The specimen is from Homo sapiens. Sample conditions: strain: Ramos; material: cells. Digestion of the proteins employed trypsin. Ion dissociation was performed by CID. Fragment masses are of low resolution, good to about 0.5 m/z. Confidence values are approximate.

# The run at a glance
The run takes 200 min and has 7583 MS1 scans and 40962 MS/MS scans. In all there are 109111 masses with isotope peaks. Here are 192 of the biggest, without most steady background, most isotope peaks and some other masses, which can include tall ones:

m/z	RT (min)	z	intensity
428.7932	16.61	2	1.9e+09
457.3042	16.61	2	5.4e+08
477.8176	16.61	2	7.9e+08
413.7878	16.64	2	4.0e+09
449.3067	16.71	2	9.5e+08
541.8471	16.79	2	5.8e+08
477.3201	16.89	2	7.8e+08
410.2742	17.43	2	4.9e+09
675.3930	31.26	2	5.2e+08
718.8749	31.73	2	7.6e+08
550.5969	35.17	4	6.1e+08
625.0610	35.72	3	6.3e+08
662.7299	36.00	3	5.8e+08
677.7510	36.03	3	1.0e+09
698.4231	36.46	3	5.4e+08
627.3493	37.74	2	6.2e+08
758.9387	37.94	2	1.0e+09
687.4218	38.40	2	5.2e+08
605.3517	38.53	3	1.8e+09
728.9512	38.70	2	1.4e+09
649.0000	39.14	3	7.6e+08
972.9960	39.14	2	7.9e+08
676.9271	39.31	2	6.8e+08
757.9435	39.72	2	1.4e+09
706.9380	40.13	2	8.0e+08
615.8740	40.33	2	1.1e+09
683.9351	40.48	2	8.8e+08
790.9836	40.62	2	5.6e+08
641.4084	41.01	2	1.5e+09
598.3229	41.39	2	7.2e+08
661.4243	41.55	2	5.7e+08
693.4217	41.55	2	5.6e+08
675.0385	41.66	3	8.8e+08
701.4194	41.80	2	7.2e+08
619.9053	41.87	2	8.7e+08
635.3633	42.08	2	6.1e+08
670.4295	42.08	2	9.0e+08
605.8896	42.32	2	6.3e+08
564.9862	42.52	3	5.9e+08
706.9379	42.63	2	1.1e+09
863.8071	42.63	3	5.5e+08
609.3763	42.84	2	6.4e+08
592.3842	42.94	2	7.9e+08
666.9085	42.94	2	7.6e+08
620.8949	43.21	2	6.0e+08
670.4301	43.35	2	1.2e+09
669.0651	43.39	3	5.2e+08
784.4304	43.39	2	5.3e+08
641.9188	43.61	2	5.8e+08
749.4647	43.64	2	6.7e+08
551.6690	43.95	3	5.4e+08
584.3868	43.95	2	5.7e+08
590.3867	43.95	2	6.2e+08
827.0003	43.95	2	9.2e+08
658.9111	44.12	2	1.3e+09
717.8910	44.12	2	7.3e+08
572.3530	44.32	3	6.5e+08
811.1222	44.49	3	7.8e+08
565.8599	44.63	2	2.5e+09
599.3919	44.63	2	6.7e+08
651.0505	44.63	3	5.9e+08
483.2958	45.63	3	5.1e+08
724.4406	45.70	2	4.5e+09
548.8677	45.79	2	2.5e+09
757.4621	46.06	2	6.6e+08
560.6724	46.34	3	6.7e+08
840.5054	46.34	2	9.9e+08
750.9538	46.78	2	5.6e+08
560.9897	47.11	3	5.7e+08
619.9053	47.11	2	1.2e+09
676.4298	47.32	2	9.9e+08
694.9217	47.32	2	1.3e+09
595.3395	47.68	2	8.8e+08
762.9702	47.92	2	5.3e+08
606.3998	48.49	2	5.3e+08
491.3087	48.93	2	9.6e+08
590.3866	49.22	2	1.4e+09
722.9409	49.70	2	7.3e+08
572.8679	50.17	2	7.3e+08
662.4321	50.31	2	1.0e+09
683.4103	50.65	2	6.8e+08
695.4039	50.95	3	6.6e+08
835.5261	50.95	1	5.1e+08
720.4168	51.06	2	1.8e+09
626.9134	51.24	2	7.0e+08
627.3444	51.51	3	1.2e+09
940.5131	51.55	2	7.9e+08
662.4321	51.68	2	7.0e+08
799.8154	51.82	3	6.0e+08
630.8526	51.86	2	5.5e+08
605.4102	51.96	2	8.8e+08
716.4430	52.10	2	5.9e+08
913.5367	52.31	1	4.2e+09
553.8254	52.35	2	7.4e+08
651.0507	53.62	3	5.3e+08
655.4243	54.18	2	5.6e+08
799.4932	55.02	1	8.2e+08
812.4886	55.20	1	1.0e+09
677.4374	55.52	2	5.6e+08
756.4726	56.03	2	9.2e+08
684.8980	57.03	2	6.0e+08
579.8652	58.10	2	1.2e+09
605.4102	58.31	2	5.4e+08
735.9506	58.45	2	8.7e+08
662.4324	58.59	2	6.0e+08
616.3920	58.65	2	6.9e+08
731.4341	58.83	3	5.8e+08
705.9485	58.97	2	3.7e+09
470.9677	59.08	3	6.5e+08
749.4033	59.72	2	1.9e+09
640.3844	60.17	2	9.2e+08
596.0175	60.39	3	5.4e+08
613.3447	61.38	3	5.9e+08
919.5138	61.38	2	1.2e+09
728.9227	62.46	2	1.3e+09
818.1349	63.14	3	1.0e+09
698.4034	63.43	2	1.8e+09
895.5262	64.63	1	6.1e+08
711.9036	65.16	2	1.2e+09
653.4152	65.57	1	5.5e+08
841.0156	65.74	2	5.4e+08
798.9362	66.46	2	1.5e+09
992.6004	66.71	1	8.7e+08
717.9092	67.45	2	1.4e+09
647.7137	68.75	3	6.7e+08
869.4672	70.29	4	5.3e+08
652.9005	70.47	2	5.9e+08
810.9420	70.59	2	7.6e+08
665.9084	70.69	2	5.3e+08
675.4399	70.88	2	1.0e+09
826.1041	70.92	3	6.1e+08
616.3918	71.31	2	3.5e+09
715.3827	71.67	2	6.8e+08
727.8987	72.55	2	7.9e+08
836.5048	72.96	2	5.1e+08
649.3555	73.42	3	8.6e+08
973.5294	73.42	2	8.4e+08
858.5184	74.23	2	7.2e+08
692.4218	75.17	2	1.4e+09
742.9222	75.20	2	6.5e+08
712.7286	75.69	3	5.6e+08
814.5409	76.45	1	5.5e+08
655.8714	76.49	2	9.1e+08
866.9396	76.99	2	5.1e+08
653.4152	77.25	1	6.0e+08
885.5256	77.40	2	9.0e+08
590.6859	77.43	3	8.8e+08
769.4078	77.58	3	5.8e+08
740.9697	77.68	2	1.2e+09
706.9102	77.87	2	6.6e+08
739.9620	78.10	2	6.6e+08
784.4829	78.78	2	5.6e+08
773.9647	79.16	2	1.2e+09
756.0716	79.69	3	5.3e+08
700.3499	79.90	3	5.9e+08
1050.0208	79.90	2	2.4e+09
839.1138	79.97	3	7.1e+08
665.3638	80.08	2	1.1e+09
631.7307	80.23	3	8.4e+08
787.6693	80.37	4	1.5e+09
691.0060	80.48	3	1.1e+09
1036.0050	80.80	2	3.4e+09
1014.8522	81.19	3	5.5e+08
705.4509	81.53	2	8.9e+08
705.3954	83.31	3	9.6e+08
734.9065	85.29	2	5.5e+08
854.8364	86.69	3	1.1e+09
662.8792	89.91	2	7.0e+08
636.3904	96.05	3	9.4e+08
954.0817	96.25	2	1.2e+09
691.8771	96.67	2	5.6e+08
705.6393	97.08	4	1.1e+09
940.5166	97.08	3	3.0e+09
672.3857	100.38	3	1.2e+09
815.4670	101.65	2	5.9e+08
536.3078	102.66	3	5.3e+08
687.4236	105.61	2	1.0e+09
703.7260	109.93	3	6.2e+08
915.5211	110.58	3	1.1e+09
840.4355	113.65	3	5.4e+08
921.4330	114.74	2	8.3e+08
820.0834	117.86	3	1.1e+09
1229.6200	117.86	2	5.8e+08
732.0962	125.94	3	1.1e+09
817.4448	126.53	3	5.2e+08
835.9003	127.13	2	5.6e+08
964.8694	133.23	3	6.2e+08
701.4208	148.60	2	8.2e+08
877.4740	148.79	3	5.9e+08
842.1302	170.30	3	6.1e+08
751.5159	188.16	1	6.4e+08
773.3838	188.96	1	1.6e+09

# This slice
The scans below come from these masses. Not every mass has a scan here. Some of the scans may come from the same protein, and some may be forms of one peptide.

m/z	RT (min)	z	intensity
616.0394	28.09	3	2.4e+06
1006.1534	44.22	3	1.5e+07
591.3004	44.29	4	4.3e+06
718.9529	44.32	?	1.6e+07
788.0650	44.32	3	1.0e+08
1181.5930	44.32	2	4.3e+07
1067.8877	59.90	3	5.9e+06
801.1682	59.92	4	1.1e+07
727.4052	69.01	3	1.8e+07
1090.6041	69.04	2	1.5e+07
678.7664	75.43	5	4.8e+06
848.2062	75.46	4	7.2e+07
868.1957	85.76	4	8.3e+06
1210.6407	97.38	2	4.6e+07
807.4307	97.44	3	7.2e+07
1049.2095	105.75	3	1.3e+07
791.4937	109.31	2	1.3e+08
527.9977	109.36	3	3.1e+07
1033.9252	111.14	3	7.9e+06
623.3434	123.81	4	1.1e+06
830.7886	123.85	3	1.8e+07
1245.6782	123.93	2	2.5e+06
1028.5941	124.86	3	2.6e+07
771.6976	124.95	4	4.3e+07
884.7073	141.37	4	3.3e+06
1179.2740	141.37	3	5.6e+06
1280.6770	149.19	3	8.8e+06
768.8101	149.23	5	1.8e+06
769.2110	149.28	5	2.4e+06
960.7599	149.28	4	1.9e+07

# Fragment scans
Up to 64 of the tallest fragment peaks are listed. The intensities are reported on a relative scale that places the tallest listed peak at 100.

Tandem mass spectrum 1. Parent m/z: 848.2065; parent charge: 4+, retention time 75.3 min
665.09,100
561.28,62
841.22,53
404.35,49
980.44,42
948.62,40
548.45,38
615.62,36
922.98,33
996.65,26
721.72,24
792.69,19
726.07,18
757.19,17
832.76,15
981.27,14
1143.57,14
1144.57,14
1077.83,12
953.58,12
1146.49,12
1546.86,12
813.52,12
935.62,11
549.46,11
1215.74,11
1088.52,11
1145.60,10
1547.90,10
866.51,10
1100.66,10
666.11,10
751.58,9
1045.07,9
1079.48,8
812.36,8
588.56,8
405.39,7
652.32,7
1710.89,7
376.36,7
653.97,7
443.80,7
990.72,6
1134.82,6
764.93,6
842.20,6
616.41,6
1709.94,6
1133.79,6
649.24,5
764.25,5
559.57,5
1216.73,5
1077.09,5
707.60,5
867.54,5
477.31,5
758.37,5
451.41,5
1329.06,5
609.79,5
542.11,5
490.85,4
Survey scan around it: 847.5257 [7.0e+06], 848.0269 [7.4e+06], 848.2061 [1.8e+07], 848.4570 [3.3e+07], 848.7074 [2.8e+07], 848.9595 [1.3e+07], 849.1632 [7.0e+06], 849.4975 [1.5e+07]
Rank 1: (tmtpro)-VPSYDSFDSEDYPAALPNHK(tmtpro)PK(tmtpro)
Confidence: 0.99
Fragment annotation: 376.36 a1, 404.35 b1, 405.39 b1 iso1, 451.41 y1, 477.31 b6++, 490.85 y3++, 548.45 y2, 549.46 y2 iso1, 559.57 y4++, 588.56 b3, 615.62 y11+++, 653.97 y12+++, 665.09 y6++, 721.72 y7++, 726.07 y14+++, 751.58 b4, 757.19 y8++, 764.25 y15+++, 764.93 b11-H2O++, 792.69 y9++, 813.52 y16+++, 841.22 y10++, 866.51 b5, 867.54 b5 iso1, 922.98 y11++, 935.62 b6-H2O, 948.62 b20+++, 953.58 b6, 980.44 y12++, 996.65 y21+++, 1045.07 y13++, 1088.52 y14++, 1100.66 b7, 1215.74 b8, 1216.73 b8 iso1, 1546.86 b11, 1547.90 b11 iso1, 1709.94 b12, 1710.89 b12 iso1

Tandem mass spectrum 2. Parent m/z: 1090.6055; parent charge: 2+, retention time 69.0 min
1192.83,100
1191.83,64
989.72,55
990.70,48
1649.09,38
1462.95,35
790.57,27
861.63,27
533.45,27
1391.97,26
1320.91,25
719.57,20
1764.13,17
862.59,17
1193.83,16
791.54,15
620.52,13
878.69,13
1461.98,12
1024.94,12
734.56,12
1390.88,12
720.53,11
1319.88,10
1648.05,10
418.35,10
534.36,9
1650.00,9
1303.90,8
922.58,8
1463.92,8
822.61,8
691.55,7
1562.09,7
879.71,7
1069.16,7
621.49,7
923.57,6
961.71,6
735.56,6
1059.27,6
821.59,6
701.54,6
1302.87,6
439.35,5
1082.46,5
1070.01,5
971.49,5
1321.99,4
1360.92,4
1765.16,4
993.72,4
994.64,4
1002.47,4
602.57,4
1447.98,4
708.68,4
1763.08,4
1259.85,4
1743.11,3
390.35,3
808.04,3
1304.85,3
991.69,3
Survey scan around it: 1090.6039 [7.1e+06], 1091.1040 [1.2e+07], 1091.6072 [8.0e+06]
Rank 1: (tmtpro)-IDSVAAQPTATSPVVYTR
Confidence: 0.99
Fragment annotation: 390.35 a1, 418.35 b1, 439.35 y3, 533.45 b2, 534.36 b2 iso1, 602.57 b3-H2O, 620.52 b3, 621.49 b3 iso1, 691.55 a4, 701.54 b4-H2O, 719.57 b4, 720.53 b4 iso1, 734.56 y6, 735.56 y6 iso1, 790.57 b5, 791.54 b5 iso1, 821.59 y7, 861.63 b6, 862.59 b6 iso1, 922.58 y8, 961.71 a7, 989.72 b7, 993.72 y9, 1191.83 y11, 1302.87 y12-NH3, 1319.88 y12, 1390.88 y13, 1461.98 y14, 1648.05 y16, 1763.08 y17

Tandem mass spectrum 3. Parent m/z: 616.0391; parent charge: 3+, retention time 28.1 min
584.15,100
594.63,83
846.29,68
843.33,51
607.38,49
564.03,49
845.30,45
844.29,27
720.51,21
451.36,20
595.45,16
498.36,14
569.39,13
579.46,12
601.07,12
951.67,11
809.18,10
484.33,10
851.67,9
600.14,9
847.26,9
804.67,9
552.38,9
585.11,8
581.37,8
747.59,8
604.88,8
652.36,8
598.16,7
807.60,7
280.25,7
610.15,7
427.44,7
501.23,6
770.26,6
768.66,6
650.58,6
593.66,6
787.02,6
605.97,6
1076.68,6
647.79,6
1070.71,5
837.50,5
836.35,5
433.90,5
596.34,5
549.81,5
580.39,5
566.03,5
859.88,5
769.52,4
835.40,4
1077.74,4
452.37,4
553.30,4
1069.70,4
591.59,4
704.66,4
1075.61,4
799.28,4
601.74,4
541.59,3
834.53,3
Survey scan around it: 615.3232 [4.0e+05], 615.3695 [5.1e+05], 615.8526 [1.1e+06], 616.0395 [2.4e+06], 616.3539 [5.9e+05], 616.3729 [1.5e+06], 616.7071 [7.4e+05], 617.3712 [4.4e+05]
Rank 1: (tmtpro)-K(tmtpro)EEMPATK(tmtpro)
Confidence: 0.90
Fragment annotation: 451.36 y1, 452.37 y1 iso1, 498.36 b3++, 552.38 y2, 553.30 y2 iso1, 564.03 b4++, 720.51 y4, 851.67 y5

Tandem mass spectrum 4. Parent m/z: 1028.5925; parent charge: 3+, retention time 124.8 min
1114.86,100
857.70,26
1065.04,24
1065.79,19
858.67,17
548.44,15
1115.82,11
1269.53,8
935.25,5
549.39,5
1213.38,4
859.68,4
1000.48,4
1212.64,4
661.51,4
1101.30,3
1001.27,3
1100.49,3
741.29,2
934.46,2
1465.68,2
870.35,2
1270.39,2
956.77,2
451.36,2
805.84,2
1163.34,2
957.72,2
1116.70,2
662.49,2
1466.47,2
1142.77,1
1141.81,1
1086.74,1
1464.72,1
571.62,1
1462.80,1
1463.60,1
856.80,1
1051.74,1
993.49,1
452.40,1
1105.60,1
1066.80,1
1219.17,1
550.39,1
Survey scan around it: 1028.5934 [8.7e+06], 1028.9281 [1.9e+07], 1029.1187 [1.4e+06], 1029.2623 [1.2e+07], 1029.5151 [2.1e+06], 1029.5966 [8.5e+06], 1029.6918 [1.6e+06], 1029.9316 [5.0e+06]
Rank 1: (tmtpro)-FVASK(tmtpro)PLEEEEMEVPVLPK(tmtpro)
Confidence: 0.99
Fragment annotation: 548.44 y2, 549.39 y2 iso1, 661.51 y3, 662.49 y3 iso1, 741.29 b8++, 857.70 y5, 858.67 y5 iso1, 870.35 b10++, 934.46 b11++, 1065.04 b13++, 1141.81 b5

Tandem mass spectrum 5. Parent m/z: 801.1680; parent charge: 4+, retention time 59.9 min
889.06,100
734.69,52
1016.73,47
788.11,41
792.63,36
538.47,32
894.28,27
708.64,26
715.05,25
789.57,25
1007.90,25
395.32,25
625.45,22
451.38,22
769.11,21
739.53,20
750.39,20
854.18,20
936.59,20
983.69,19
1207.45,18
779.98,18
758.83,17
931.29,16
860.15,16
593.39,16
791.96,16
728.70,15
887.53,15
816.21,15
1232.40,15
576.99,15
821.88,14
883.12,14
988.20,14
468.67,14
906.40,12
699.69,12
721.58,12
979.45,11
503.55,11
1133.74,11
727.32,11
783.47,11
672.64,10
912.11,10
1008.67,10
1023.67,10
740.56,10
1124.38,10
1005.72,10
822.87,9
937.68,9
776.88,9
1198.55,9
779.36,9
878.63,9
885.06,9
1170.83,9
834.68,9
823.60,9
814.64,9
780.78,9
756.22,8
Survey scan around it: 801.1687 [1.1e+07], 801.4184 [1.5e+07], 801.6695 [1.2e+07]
Rank 1: (tmtpro)-C(cam)QPVFSFGNSEQTK(tmtpro)DENSSK(tmtpro)
Confidence: 0.99
Fragment annotation: 451.38 y1, 538.47 y2, 593.39 b2, 625.45 y3, 708.64 y7++, 715.05 b10++, 739.53 y4, 740.56 y4 iso1, 779.36 b11++, 789.57 b4, 834.68 b12-H2O++, 887.53 y10++, 894.28 b13++, 931.29 y11++, 936.59 b5, 937.68 b5 iso1, 983.69 y6, 988.20 y12++, 1016.73 y13++, 1023.67 b6, 1133.74 y15++, 1207.45 y16++, 1232.40 b16++

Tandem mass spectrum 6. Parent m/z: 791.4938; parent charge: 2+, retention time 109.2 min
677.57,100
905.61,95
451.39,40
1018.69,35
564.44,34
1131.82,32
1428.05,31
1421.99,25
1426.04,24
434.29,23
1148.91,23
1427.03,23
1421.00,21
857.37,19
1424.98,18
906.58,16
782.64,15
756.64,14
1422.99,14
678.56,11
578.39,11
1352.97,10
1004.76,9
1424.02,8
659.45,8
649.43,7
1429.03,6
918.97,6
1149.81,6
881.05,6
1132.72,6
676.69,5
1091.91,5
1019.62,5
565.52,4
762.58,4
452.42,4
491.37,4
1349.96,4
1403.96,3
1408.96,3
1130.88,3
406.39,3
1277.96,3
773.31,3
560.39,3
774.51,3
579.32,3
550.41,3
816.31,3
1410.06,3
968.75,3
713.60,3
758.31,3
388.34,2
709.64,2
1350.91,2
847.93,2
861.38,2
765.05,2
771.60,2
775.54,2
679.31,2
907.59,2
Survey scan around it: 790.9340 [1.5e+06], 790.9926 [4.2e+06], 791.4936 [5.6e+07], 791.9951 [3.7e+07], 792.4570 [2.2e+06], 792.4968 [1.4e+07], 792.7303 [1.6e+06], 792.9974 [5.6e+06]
Rank 1: (tmtpro)-EGSVLDILK(tmtpro)
Confidence: 0.99
Fragment annotation: 406.39 a1, 434.29 b1, 451.39 y1, 452.42 y1 iso1, 491.37 b2, 550.41 a3, 560.39 b3-H2O, 564.44 y2, 565.52 y2 iso1, 578.39 b3, 579.32 b3 iso1, 649.43 a4, 659.45 b4-H2O, 677.57 y3, 678.56 y3 iso1, 762.58 a5, 782.64 prec-H2O++, 905.61 y5 or b6, 1004.76 y6, 1018.69 b7, 1019.62 b7 iso1, 1091.91 y7, 1130.88 y8-H2O, 1131.82 b8, 1132.72 b8 iso1, 1148.91 y8, 1149.81 y8 iso1

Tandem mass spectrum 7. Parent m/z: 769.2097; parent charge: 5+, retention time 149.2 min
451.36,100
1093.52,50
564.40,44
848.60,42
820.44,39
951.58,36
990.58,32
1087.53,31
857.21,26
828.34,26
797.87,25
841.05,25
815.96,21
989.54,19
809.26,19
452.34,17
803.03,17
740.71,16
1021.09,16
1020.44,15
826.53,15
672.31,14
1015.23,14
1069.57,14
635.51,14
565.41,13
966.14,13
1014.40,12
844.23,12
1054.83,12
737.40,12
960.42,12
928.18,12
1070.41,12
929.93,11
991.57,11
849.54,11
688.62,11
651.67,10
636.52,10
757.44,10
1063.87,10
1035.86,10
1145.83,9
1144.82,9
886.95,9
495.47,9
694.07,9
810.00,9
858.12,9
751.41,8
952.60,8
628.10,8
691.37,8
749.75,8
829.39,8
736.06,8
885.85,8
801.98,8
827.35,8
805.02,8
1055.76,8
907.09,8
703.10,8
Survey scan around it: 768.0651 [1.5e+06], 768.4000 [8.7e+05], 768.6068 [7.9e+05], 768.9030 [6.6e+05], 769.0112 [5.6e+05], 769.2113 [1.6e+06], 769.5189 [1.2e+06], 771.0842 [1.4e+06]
Rank 1: (tmtpro)-YENDYPSVILRDPLQTDTLQNDYFAIK(tmtpro) with an M+2 precursor
Confidence: 0.70
Alternatives: (tmtpro)-YEN(deam)DYPSVILRDPLQTDTLQNDYFAIK(tmtpro) with an M+1 precursor, probability 0.10; none of these, probability 0.20
The extra dalton could be deamidation or an isotope peak.
Fragment annotation for the leading candidate: 451.36 y1, 452.34 y1 iso1, 564.40 y2, 565.41 y2 iso1, 635.51 y3, 826.53 b4, 827.35 b4 iso1, 885.85 b12++, 951.58 y22+++, 989.54 b5, 990.58 b14++, 1054.83 b15++, 1069.57 b6-NH3, 1070.41 b6-NH3 iso1, 1093.52 y16++

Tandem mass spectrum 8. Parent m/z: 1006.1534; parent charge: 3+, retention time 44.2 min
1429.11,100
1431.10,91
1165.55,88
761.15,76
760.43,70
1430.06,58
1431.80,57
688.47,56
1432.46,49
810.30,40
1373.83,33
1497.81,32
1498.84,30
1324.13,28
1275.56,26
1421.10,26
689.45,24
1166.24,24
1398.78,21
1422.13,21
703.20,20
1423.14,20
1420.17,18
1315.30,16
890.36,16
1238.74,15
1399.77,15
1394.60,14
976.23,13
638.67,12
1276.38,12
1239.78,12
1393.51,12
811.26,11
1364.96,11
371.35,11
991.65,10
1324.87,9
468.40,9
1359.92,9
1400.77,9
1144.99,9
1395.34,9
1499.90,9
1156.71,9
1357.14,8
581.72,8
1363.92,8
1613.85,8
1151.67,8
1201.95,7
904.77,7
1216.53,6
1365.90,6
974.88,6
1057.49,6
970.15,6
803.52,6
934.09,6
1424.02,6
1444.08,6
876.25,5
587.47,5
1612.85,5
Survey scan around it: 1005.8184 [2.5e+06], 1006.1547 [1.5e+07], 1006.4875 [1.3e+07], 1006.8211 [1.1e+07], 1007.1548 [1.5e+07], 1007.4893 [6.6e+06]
Rank 1: (tmtpro)-YFNK(tmtpro)NEDVC(cam)SC(cam)STDTSEVPR
Confidence: 0.99
Fragment annotation: 371.35 y3, 468.40 b1, 581.72 b4++, 638.67 b5++, 688.47 y6, 689.45 y6 iso1, 703.20 b6++, 760.43 b7++, 803.52 y7, 810.30 b8++, 890.36 b9++, 904.77 y8, 991.65 y9, 1057.49 b12++, 1144.99 y17++, 1151.67 y10, 1201.95 y18++, 1238.74 y11, 1239.78 y11 iso1, 1275.56 y19++ or b5, 1398.78 y12, 1399.77 y12 iso1, 1497.81 y13, 1498.84 y13 iso1, 1612.85 y14

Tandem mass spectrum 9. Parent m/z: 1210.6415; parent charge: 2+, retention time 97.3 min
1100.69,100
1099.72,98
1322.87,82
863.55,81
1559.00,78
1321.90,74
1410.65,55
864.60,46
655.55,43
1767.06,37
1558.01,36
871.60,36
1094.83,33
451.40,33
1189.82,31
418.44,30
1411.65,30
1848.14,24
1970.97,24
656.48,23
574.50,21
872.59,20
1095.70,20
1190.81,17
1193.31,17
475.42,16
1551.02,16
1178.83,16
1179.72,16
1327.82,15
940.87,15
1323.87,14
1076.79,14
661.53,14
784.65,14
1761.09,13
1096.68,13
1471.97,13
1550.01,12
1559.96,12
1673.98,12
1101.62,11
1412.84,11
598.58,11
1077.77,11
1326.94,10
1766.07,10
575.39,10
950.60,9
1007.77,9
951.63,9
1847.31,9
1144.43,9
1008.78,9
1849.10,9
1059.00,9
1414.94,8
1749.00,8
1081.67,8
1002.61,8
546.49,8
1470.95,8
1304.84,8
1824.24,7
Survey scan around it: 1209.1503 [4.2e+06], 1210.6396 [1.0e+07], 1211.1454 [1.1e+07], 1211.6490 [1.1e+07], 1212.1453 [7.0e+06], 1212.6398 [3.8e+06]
Rank 1: (tmtpro)-IGVSSDSGSINPMSEGFK(tmtpro)
Confidence: 0.99
Fragment annotation: 418.44 b1, 451.40 y1, 475.42 b2, 546.49 a3, 574.50 b3, 575.39 b3 iso1, 598.58 y2, 655.55 y3, 656.48 y3 iso1, 661.53 b4, 784.65 y4, 863.55 b6, 864.60 b6 iso1, 871.60 y5, 872.59 y5 iso1, 950.60 b7, 1002.61 y6, 1007.77 b8, 1081.67 y7-H2O, 1094.83 b9, 1095.70 b9 iso1, 1099.72 y7, 1189.82 b10-H2O, 1190.81 b10-H2O iso1, 1304.84 b11-NH3, 1321.90 b11, 1326.94 y9, 1470.95 y11, 1550.01 b13, 1558.01 y12, 1749.00 b15-NH3, 1766.07 b15

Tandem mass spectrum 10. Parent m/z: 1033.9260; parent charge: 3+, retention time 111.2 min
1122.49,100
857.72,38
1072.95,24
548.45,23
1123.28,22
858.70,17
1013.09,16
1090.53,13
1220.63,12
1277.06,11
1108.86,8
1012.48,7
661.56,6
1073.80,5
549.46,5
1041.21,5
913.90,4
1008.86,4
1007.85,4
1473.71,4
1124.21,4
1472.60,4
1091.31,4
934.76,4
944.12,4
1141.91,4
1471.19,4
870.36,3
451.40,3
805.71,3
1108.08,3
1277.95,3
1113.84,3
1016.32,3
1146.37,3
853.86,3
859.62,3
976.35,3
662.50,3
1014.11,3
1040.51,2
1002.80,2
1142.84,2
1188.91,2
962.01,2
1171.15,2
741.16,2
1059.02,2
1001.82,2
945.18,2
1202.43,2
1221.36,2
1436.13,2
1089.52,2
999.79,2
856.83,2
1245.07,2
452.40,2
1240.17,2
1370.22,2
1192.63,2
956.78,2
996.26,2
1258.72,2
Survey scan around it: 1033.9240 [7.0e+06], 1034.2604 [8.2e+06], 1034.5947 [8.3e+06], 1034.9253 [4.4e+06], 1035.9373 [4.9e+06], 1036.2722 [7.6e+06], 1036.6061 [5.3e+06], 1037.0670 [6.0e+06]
Against scan 4, the neutral mass is about 16.00 Da heavier. Recurring here: scan 4's b5, b8++, b10++, b11++, y2, y3 and y5. Moved by the same mass, divided by the ion's charge: scan 4's b13++ to 1072.95.
Rank 1: (tmtpro)-FVASK(tmtpro)PLEEEEM(ox)EVPVLPK(tmtpro)
Confidence: 0.99
Fragment annotation: 451.40 y1, 548.45 y2, 549.46 y2 iso1, 661.56 y3, 662.50 y3 iso1, 741.16 b8++, 805.71 b9++, 857.72 y5, 858.70 y5 iso1, 870.36 b10++, 934.76 b11++, 1072.95 b13++, 1122.49 b14++, 1141.91 b5, 1142.84 b5 iso1, 1220.63 b16++, 1277.06 b17++

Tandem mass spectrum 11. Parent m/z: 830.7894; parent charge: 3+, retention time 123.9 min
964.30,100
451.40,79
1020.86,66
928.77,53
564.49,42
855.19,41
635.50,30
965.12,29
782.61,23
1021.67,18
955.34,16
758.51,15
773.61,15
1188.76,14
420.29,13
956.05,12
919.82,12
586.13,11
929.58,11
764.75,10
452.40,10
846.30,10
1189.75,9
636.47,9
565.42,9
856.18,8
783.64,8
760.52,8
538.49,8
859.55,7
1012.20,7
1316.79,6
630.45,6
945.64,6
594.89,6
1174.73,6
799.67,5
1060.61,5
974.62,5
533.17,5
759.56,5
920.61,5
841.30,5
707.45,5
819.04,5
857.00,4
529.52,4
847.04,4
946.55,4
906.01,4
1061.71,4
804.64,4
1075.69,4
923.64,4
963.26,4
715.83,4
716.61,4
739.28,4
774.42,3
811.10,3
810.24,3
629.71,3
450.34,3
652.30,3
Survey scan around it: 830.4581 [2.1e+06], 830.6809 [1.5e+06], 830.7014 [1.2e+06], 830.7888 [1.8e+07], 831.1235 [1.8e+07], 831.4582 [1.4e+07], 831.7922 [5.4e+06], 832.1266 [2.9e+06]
Rank 1: (tmtpro)-DPLQTDTLQNDYFAIK(tmtpro)
Confidence: 0.99
Fragment annotation: 420.29 b1, 451.40 y1, 452.40 y1 iso1, 564.49 y2, 565.42 y2 iso1, 586.13 b8-H2O++, 594.89 b8++, 630.45 b3, 635.50 y3, 636.47 y3 iso1, 758.51 b4, 759.56 b4 iso1, 773.61 b11++, 782.61 y4, 783.64 y4 iso1, 855.19 b12++, 859.55 b5, 928.77 b13++, 945.64 y5, 964.30 b14++, 974.62 b6, 1020.86 b15++, 1060.61 y6, 1061.71 y6 iso1, 1075.69 b7, 1174.73 y7, 1188.76 b8, 1189.75 b8 iso1, 1316.79 b9

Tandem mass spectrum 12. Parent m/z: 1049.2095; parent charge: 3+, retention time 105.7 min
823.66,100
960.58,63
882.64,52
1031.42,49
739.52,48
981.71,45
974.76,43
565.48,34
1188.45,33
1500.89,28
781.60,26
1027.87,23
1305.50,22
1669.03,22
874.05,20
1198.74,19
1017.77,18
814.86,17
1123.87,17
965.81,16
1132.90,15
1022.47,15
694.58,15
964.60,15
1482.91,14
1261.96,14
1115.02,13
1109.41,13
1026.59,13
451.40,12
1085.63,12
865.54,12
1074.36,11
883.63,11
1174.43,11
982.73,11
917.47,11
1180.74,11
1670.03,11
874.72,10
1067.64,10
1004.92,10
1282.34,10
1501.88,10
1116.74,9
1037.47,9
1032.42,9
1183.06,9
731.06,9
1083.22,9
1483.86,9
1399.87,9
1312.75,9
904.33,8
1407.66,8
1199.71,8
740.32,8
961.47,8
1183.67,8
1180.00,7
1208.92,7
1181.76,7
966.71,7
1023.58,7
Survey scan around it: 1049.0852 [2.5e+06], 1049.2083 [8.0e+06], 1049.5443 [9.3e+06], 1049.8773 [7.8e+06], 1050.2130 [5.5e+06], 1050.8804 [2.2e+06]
Rank 1: SSSAGFSFGTGVINSTPAPANTIVTSENK(tmtpro)
Confidence: 0.99
Fragment annotation: 451.40 y1, 565.48 y2, 694.58 y3, 739.52 y11++, 781.60 y4, 823.66 y13++, 874.05 y14++, 882.64 y5, 965.81 y16-H2O++, 974.76 y16++, 981.71 y6, 982.73 y6 iso1, 1017.77 b22-H2O++, 1026.59 b22++, 1031.42 y17++, 1067.64 b12-H2O, 1074.36 b23-H2O++, 1083.22 b23++, 1085.63 b12, 1109.41 y19++, 1123.87 b24-H2O++, 1132.90 b24++, 1174.43 b25-H2O++, 1180.00 y21-NH3++, 1180.74 b13-H2O, 1181.76 b13-H2O iso1, 1188.45 y21++, 1198.74 b13, 1199.71 b13 iso1, 1261.96 y22++, 1282.34 b27-H2O++, 1305.50 y23++, 1312.75 b14, 1399.87 b15, 1407.66 y25++, 1500.89 b16, 1501.88 b16 iso1, 1669.03 b18, 1670.03 b18 iso1

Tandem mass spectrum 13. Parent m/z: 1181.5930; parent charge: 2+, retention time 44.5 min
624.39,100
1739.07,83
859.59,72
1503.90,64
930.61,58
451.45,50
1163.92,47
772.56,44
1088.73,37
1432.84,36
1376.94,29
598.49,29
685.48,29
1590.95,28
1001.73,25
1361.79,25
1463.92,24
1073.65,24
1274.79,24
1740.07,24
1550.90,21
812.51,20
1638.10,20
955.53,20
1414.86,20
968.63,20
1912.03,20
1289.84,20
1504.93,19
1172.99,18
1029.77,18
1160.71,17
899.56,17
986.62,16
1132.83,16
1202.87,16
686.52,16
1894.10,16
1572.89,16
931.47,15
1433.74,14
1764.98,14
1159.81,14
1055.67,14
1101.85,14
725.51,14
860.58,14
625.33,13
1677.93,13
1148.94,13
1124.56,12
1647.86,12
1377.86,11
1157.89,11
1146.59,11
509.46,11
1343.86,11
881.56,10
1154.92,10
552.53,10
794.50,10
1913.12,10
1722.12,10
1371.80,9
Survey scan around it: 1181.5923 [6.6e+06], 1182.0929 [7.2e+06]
Rank 1: (tmtpro)-GFDTSSSSSNSAASSSFK(tmtpro)
Confidence: 0.99
Fragment annotation: 451.45 y1, 509.46 b2, 598.49 y2, 624.39 b3, 625.33 b3 iso1, 685.48 y3, 686.52 y3 iso1, 725.51 b4, 772.56 y4, 794.50 b5-H2O, 812.51 b5, 859.59 y5, 860.58 y5 iso1, 881.56 b6-H2O, 899.56 b6, 930.61 y6, 931.47 y6 iso1, 968.63 b7-H2O, 986.62 b7, 1001.73 y7, 1055.67 b8-H2O, 1073.65 b8, 1088.73 y8, 1160.71 b9, 1172.99 prec-H2O++, 1202.87 y9, 1274.79 b10, 1289.84 y10, 1343.86 b11-H2O, 1361.79 b11, 1376.94 y11, 1377.86 y11 iso1, 1414.86 b12-H2O, 1432.84 b12, 1433.74 b12 iso1, 1463.92 y12, 1503.90 b13, 1504.93 b13 iso1, 1550.90 y13, 1572.89 b14-H2O, 1590.95 b14, 1638.10 y14, 1677.93 b15, 1739.07 y15, 1740.07 y15 iso1, 1764.98 b16, 1894.10 b17-H2O, 1912.03 b17, 1913.12 b17 iso1

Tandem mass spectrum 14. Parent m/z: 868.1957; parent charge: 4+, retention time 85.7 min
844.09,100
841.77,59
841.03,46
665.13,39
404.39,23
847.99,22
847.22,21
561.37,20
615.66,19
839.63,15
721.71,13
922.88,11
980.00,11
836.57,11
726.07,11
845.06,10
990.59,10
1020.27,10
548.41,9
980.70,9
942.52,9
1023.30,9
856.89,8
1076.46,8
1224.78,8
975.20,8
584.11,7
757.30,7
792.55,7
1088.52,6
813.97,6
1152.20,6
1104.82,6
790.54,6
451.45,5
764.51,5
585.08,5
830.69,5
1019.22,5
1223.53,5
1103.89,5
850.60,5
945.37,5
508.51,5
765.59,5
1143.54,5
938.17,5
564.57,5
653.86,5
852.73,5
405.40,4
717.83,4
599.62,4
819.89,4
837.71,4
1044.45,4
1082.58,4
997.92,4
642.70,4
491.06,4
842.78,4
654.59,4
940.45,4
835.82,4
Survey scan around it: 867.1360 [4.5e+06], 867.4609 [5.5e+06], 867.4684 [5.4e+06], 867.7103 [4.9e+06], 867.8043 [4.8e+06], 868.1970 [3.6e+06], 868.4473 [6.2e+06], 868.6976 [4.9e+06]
Relative to scan 1, this peptide measures about 79.96 Da heavier. Shared peaks include that scan's y1, y2, y6++, y7++, y10++, y11++, y11+++ and y14+++.
Rank 1: (tmtpro)-VPS(ph)YDSFDSEDYPAALPNHK(tmtpro)PK(tmtpro)
Confidence: 0.55
Alternatives: (tmtpro)-VPSYDS(ph)FDSEDYPAALPNHK(tmtpro)PK(tmtpro), probability 0.25; (tmtpro)-VPSYDSFDS(ph)EDYPAALPNHK(tmtpro)PK(tmtpro), probability 0.15
The site of the modification is ambiguous.
Fragment annotation for the leading candidate: 404.39 b1, 405.40 b1 iso1, 451.45 y1, 548.41 y2, 615.66 y11+++, 665.13 y6++, 721.71 y7++, 726.07 y14+++, 813.97 b11++, 841.03 y10++, 844.09 prec-H3PO4++++, 922.88 y11++, 980.70 y3, 990.59 y20+++ or y21-H3PO4+++, 1082.58 b7-H3PO4

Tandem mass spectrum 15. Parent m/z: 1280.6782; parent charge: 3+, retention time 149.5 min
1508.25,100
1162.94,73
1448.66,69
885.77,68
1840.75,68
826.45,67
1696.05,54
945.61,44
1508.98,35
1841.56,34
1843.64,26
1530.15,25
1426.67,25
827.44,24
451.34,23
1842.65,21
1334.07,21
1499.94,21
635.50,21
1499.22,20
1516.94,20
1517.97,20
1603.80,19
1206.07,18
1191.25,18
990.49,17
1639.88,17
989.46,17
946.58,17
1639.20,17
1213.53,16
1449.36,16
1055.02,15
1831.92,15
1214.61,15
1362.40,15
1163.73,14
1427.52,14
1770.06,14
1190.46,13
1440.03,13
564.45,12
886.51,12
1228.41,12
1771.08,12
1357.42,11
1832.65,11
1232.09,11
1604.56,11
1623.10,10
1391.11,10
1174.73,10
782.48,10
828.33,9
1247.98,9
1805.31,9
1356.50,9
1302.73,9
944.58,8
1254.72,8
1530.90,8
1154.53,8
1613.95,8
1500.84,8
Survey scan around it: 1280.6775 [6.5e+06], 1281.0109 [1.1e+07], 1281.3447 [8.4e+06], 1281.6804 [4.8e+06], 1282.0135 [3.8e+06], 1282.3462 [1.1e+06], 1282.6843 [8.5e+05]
Relative to scan 11, this peptide measures about 1349.67 Da heavier. The peaks in common include scan 11's y1, y2, y3, y4, y5 and y7. Moved by the same mass, divided by the ion's charge: that scan's b1 to 1770.06 (b12 here), b11++ to 1448.66 (b22++ here), b12++ to 1530.15 (b23++ here), b14++ to 1639.20 (b25++ here).
Rank 1: (tmtpro)-YENDYPSVILRDPLQTDTLQNDYFAIK(tmtpro)
Confidence: 0.99
Fragment annotation: 451.34 y1, 564.45 y2, 635.50 y3, 782.48 y4, 826.45 b4, 827.44 b4 iso1, 885.77 b12++, 945.61 y5, 946.58 y5 iso1, 989.46 b5, 990.49 b14++, 1055.02 b15++, 1154.53 b17-NH3++, 1162.94 b17++, 1174.73 y7, 1213.53 b18++, 1228.41 y18++, 1254.72 b8-H2O, 1302.73 y8, 1334.07 b20++ or y20++, 1391.11 b21++, 1426.67 y22++, 1448.66 b22++, 1508.25 y23++, 1516.94 y10, 1517.97 y10 iso1, 1530.15 b23++, 1639.20 b25++, 1770.06 b12, 1771.08 b12 iso1

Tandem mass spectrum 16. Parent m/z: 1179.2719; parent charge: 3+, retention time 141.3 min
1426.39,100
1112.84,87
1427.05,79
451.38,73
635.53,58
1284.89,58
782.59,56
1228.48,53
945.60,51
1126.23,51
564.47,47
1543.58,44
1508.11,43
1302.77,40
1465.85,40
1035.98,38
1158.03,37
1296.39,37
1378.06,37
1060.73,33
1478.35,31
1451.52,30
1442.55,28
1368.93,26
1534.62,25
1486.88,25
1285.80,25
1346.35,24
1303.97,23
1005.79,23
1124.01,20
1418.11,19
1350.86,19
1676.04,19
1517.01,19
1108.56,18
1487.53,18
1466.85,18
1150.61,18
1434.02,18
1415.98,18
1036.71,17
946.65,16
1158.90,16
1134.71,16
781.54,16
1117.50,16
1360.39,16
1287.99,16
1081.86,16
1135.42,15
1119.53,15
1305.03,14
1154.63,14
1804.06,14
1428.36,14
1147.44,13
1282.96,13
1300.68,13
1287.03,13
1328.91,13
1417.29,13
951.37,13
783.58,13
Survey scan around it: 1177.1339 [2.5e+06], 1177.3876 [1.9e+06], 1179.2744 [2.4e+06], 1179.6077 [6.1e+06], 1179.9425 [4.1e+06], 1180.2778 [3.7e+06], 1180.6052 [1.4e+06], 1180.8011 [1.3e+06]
Compared with scan 15, the neutral mass is about 304.22 Da lighter. Recurring here: that scan's y3, y4, y5, y8, y10, y18++, y22++ and y23++. Moved by the same mass, divided by the ion's charge: that scan's b12 to 1465.85, b22++ to 1296.39, b25++ to 1486.88.
Rank 1: YENDYPSVILRDPLQTDTLQNDYFAIK(tmtpro)
Confidence: 0.99
Fragment annotation: 451.38 y1, 564.47 y2, 635.53 y3, 782.59 y4, 783.58 y4 iso1, 945.60 y5, 946.65 y5 iso1, 951.37 y22+++ or b8-NH3, 1005.79 y23+++, 1035.98 y15++, 1060.73 y6, 1108.56 b19-H2O++, 1117.50 b19++, 1228.48 y18++, 1284.89 y19++, 1296.39 b22++, 1302.77 y8, 1303.97 y8 iso1, 1350.86 b11, 1368.93 b23-H2O++ or y21-H2O++, 1378.06 y21++ or b23++, 1415.98 y9, 1426.39 y22++, 1451.52 b24++, 1465.85 b12, 1466.85 b12 iso1, 1486.88 b25++, 1508.11 y23++, 1517.01 y10, 1543.58 b26++, 1676.04 b14, 1804.06 b15

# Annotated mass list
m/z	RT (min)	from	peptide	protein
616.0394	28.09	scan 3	(tmtpro)-K(tmtpro)EEMPATK(tmtpro)	NUP153
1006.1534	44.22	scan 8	(tmtpro)-YFNK(tmtpro)NEDVC(cam)SC(cam)STDTSEVPR	NUP153
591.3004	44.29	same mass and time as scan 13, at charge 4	(tmtpro)-GFDTSSSSSNSAASSSFK(tmtpro)	NUP153
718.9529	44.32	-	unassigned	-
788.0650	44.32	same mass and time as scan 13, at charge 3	(tmtpro)-GFDTSSSSSNSAASSSFK(tmtpro)	NUP153
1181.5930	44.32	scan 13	(tmtpro)-GFDTSSSSSNSAASSSFK(tmtpro)	NUP153
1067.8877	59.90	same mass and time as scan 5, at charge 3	(tmtpro)-C(cam)QPVFSFGNSEQTK(tmtpro)DENSSK(tmtpro)	NUP153
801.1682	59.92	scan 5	(tmtpro)-C(cam)QPVFSFGNSEQTK(tmtpro)DENSSK(tmtpro)	NUP153
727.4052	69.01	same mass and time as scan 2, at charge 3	(tmtpro)-IDSVAAQPTATSPVVYTR	NUP153
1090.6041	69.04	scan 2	(tmtpro)-IDSVAAQPTATSPVVYTR	NUP153
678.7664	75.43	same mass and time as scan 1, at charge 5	(tmtpro)-VPSYDSFDSEDYPAALPNHK(tmtpro)PK(tmtpro)	ETS1
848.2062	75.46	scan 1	(tmtpro)-VPSYDSFDSEDYPAALPNHK(tmtpro)PK(tmtpro)	ETS1
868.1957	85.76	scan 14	(tmtpro)-VPS(ph)YDSFDSEDYPAALPNHK(tmtpro)PK(tmtpro) (site uncertain)	ETS1
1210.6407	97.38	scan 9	(tmtpro)-IGVSSDSGSINPMSEGFK(tmtpro)	NUP153
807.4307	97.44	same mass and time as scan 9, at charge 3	(tmtpro)-IGVSSDSGSINPMSEGFK(tmtpro)	NUP153
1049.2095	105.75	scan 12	SSSAGFSFGTGVINSTPAPANTIVTSENK(tmtpro)	NUP153
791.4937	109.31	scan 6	(tmtpro)-EGSVLDILK(tmtpro)	NUP153
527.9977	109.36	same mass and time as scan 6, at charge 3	(tmtpro)-EGSVLDILK(tmtpro)	NUP153
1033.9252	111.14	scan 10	(tmtpro)-FVASK(tmtpro)PLEEEEM(ox)EVPVLPK(tmtpro)	NUP153
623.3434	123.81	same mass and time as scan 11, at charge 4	(tmtpro)-DPLQTDTLQNDYFAIK(tmtpro)	ETS1
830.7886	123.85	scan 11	(tmtpro)-DPLQTDTLQNDYFAIK(tmtpro)	ETS1
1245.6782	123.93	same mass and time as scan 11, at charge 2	(tmtpro)-DPLQTDTLQNDYFAIK(tmtpro)	ETS1
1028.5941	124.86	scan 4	(tmtpro)-FVASK(tmtpro)PLEEEEMEVPVLPK(tmtpro)	NUP153
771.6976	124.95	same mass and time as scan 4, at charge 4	(tmtpro)-FVASK(tmtpro)PLEEEEMEVPVLPK(tmtpro)	NUP153
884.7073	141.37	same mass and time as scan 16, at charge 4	YENDYPSVILRDPLQTDTLQNDYFAIK(tmtpro)	ETS1
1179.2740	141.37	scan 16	YENDYPSVILRDPLQTDTLQNDYFAIK(tmtpro)	ETS1
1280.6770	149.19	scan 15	(tmtpro)-YENDYPSVILRDPLQTDTLQNDYFAIK(tmtpro)	ETS1
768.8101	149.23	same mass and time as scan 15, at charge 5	(tmtpro)-YENDYPSVILRDPLQTDTLQNDYFAIK(tmtpro)	ETS1
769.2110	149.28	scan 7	(tmtpro)-YENDYPSVILRDPLQTDTLQNDYFAIK(tmtpro) with an M+2 precursor (uncertain)	ETS1
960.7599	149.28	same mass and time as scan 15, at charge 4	(tmtpro)-YENDYPSVILRDPLQTDTLQNDYFAIK(tmtpro)	ETS1

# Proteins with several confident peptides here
- Scans 1, 7, 11, 14, 15 and 16: 3 peptides of Protein C-ets-1 (ETS1, P14921). These scans cover residues 201-227 and 280-301 of its 441 residues.
- Scans 2, 3, 4, 5, 6, 8, 9, 10, 12 and 13: 9 peptides of Nuclear pore complex protein Nup153 (NUP153, P49790). These scans cover residues 58-77, 456-474, 605-613, 622-639, 887-904, 934-951, 1017-1045, 1072-1079 and 1129-1148 of its 1475 residues.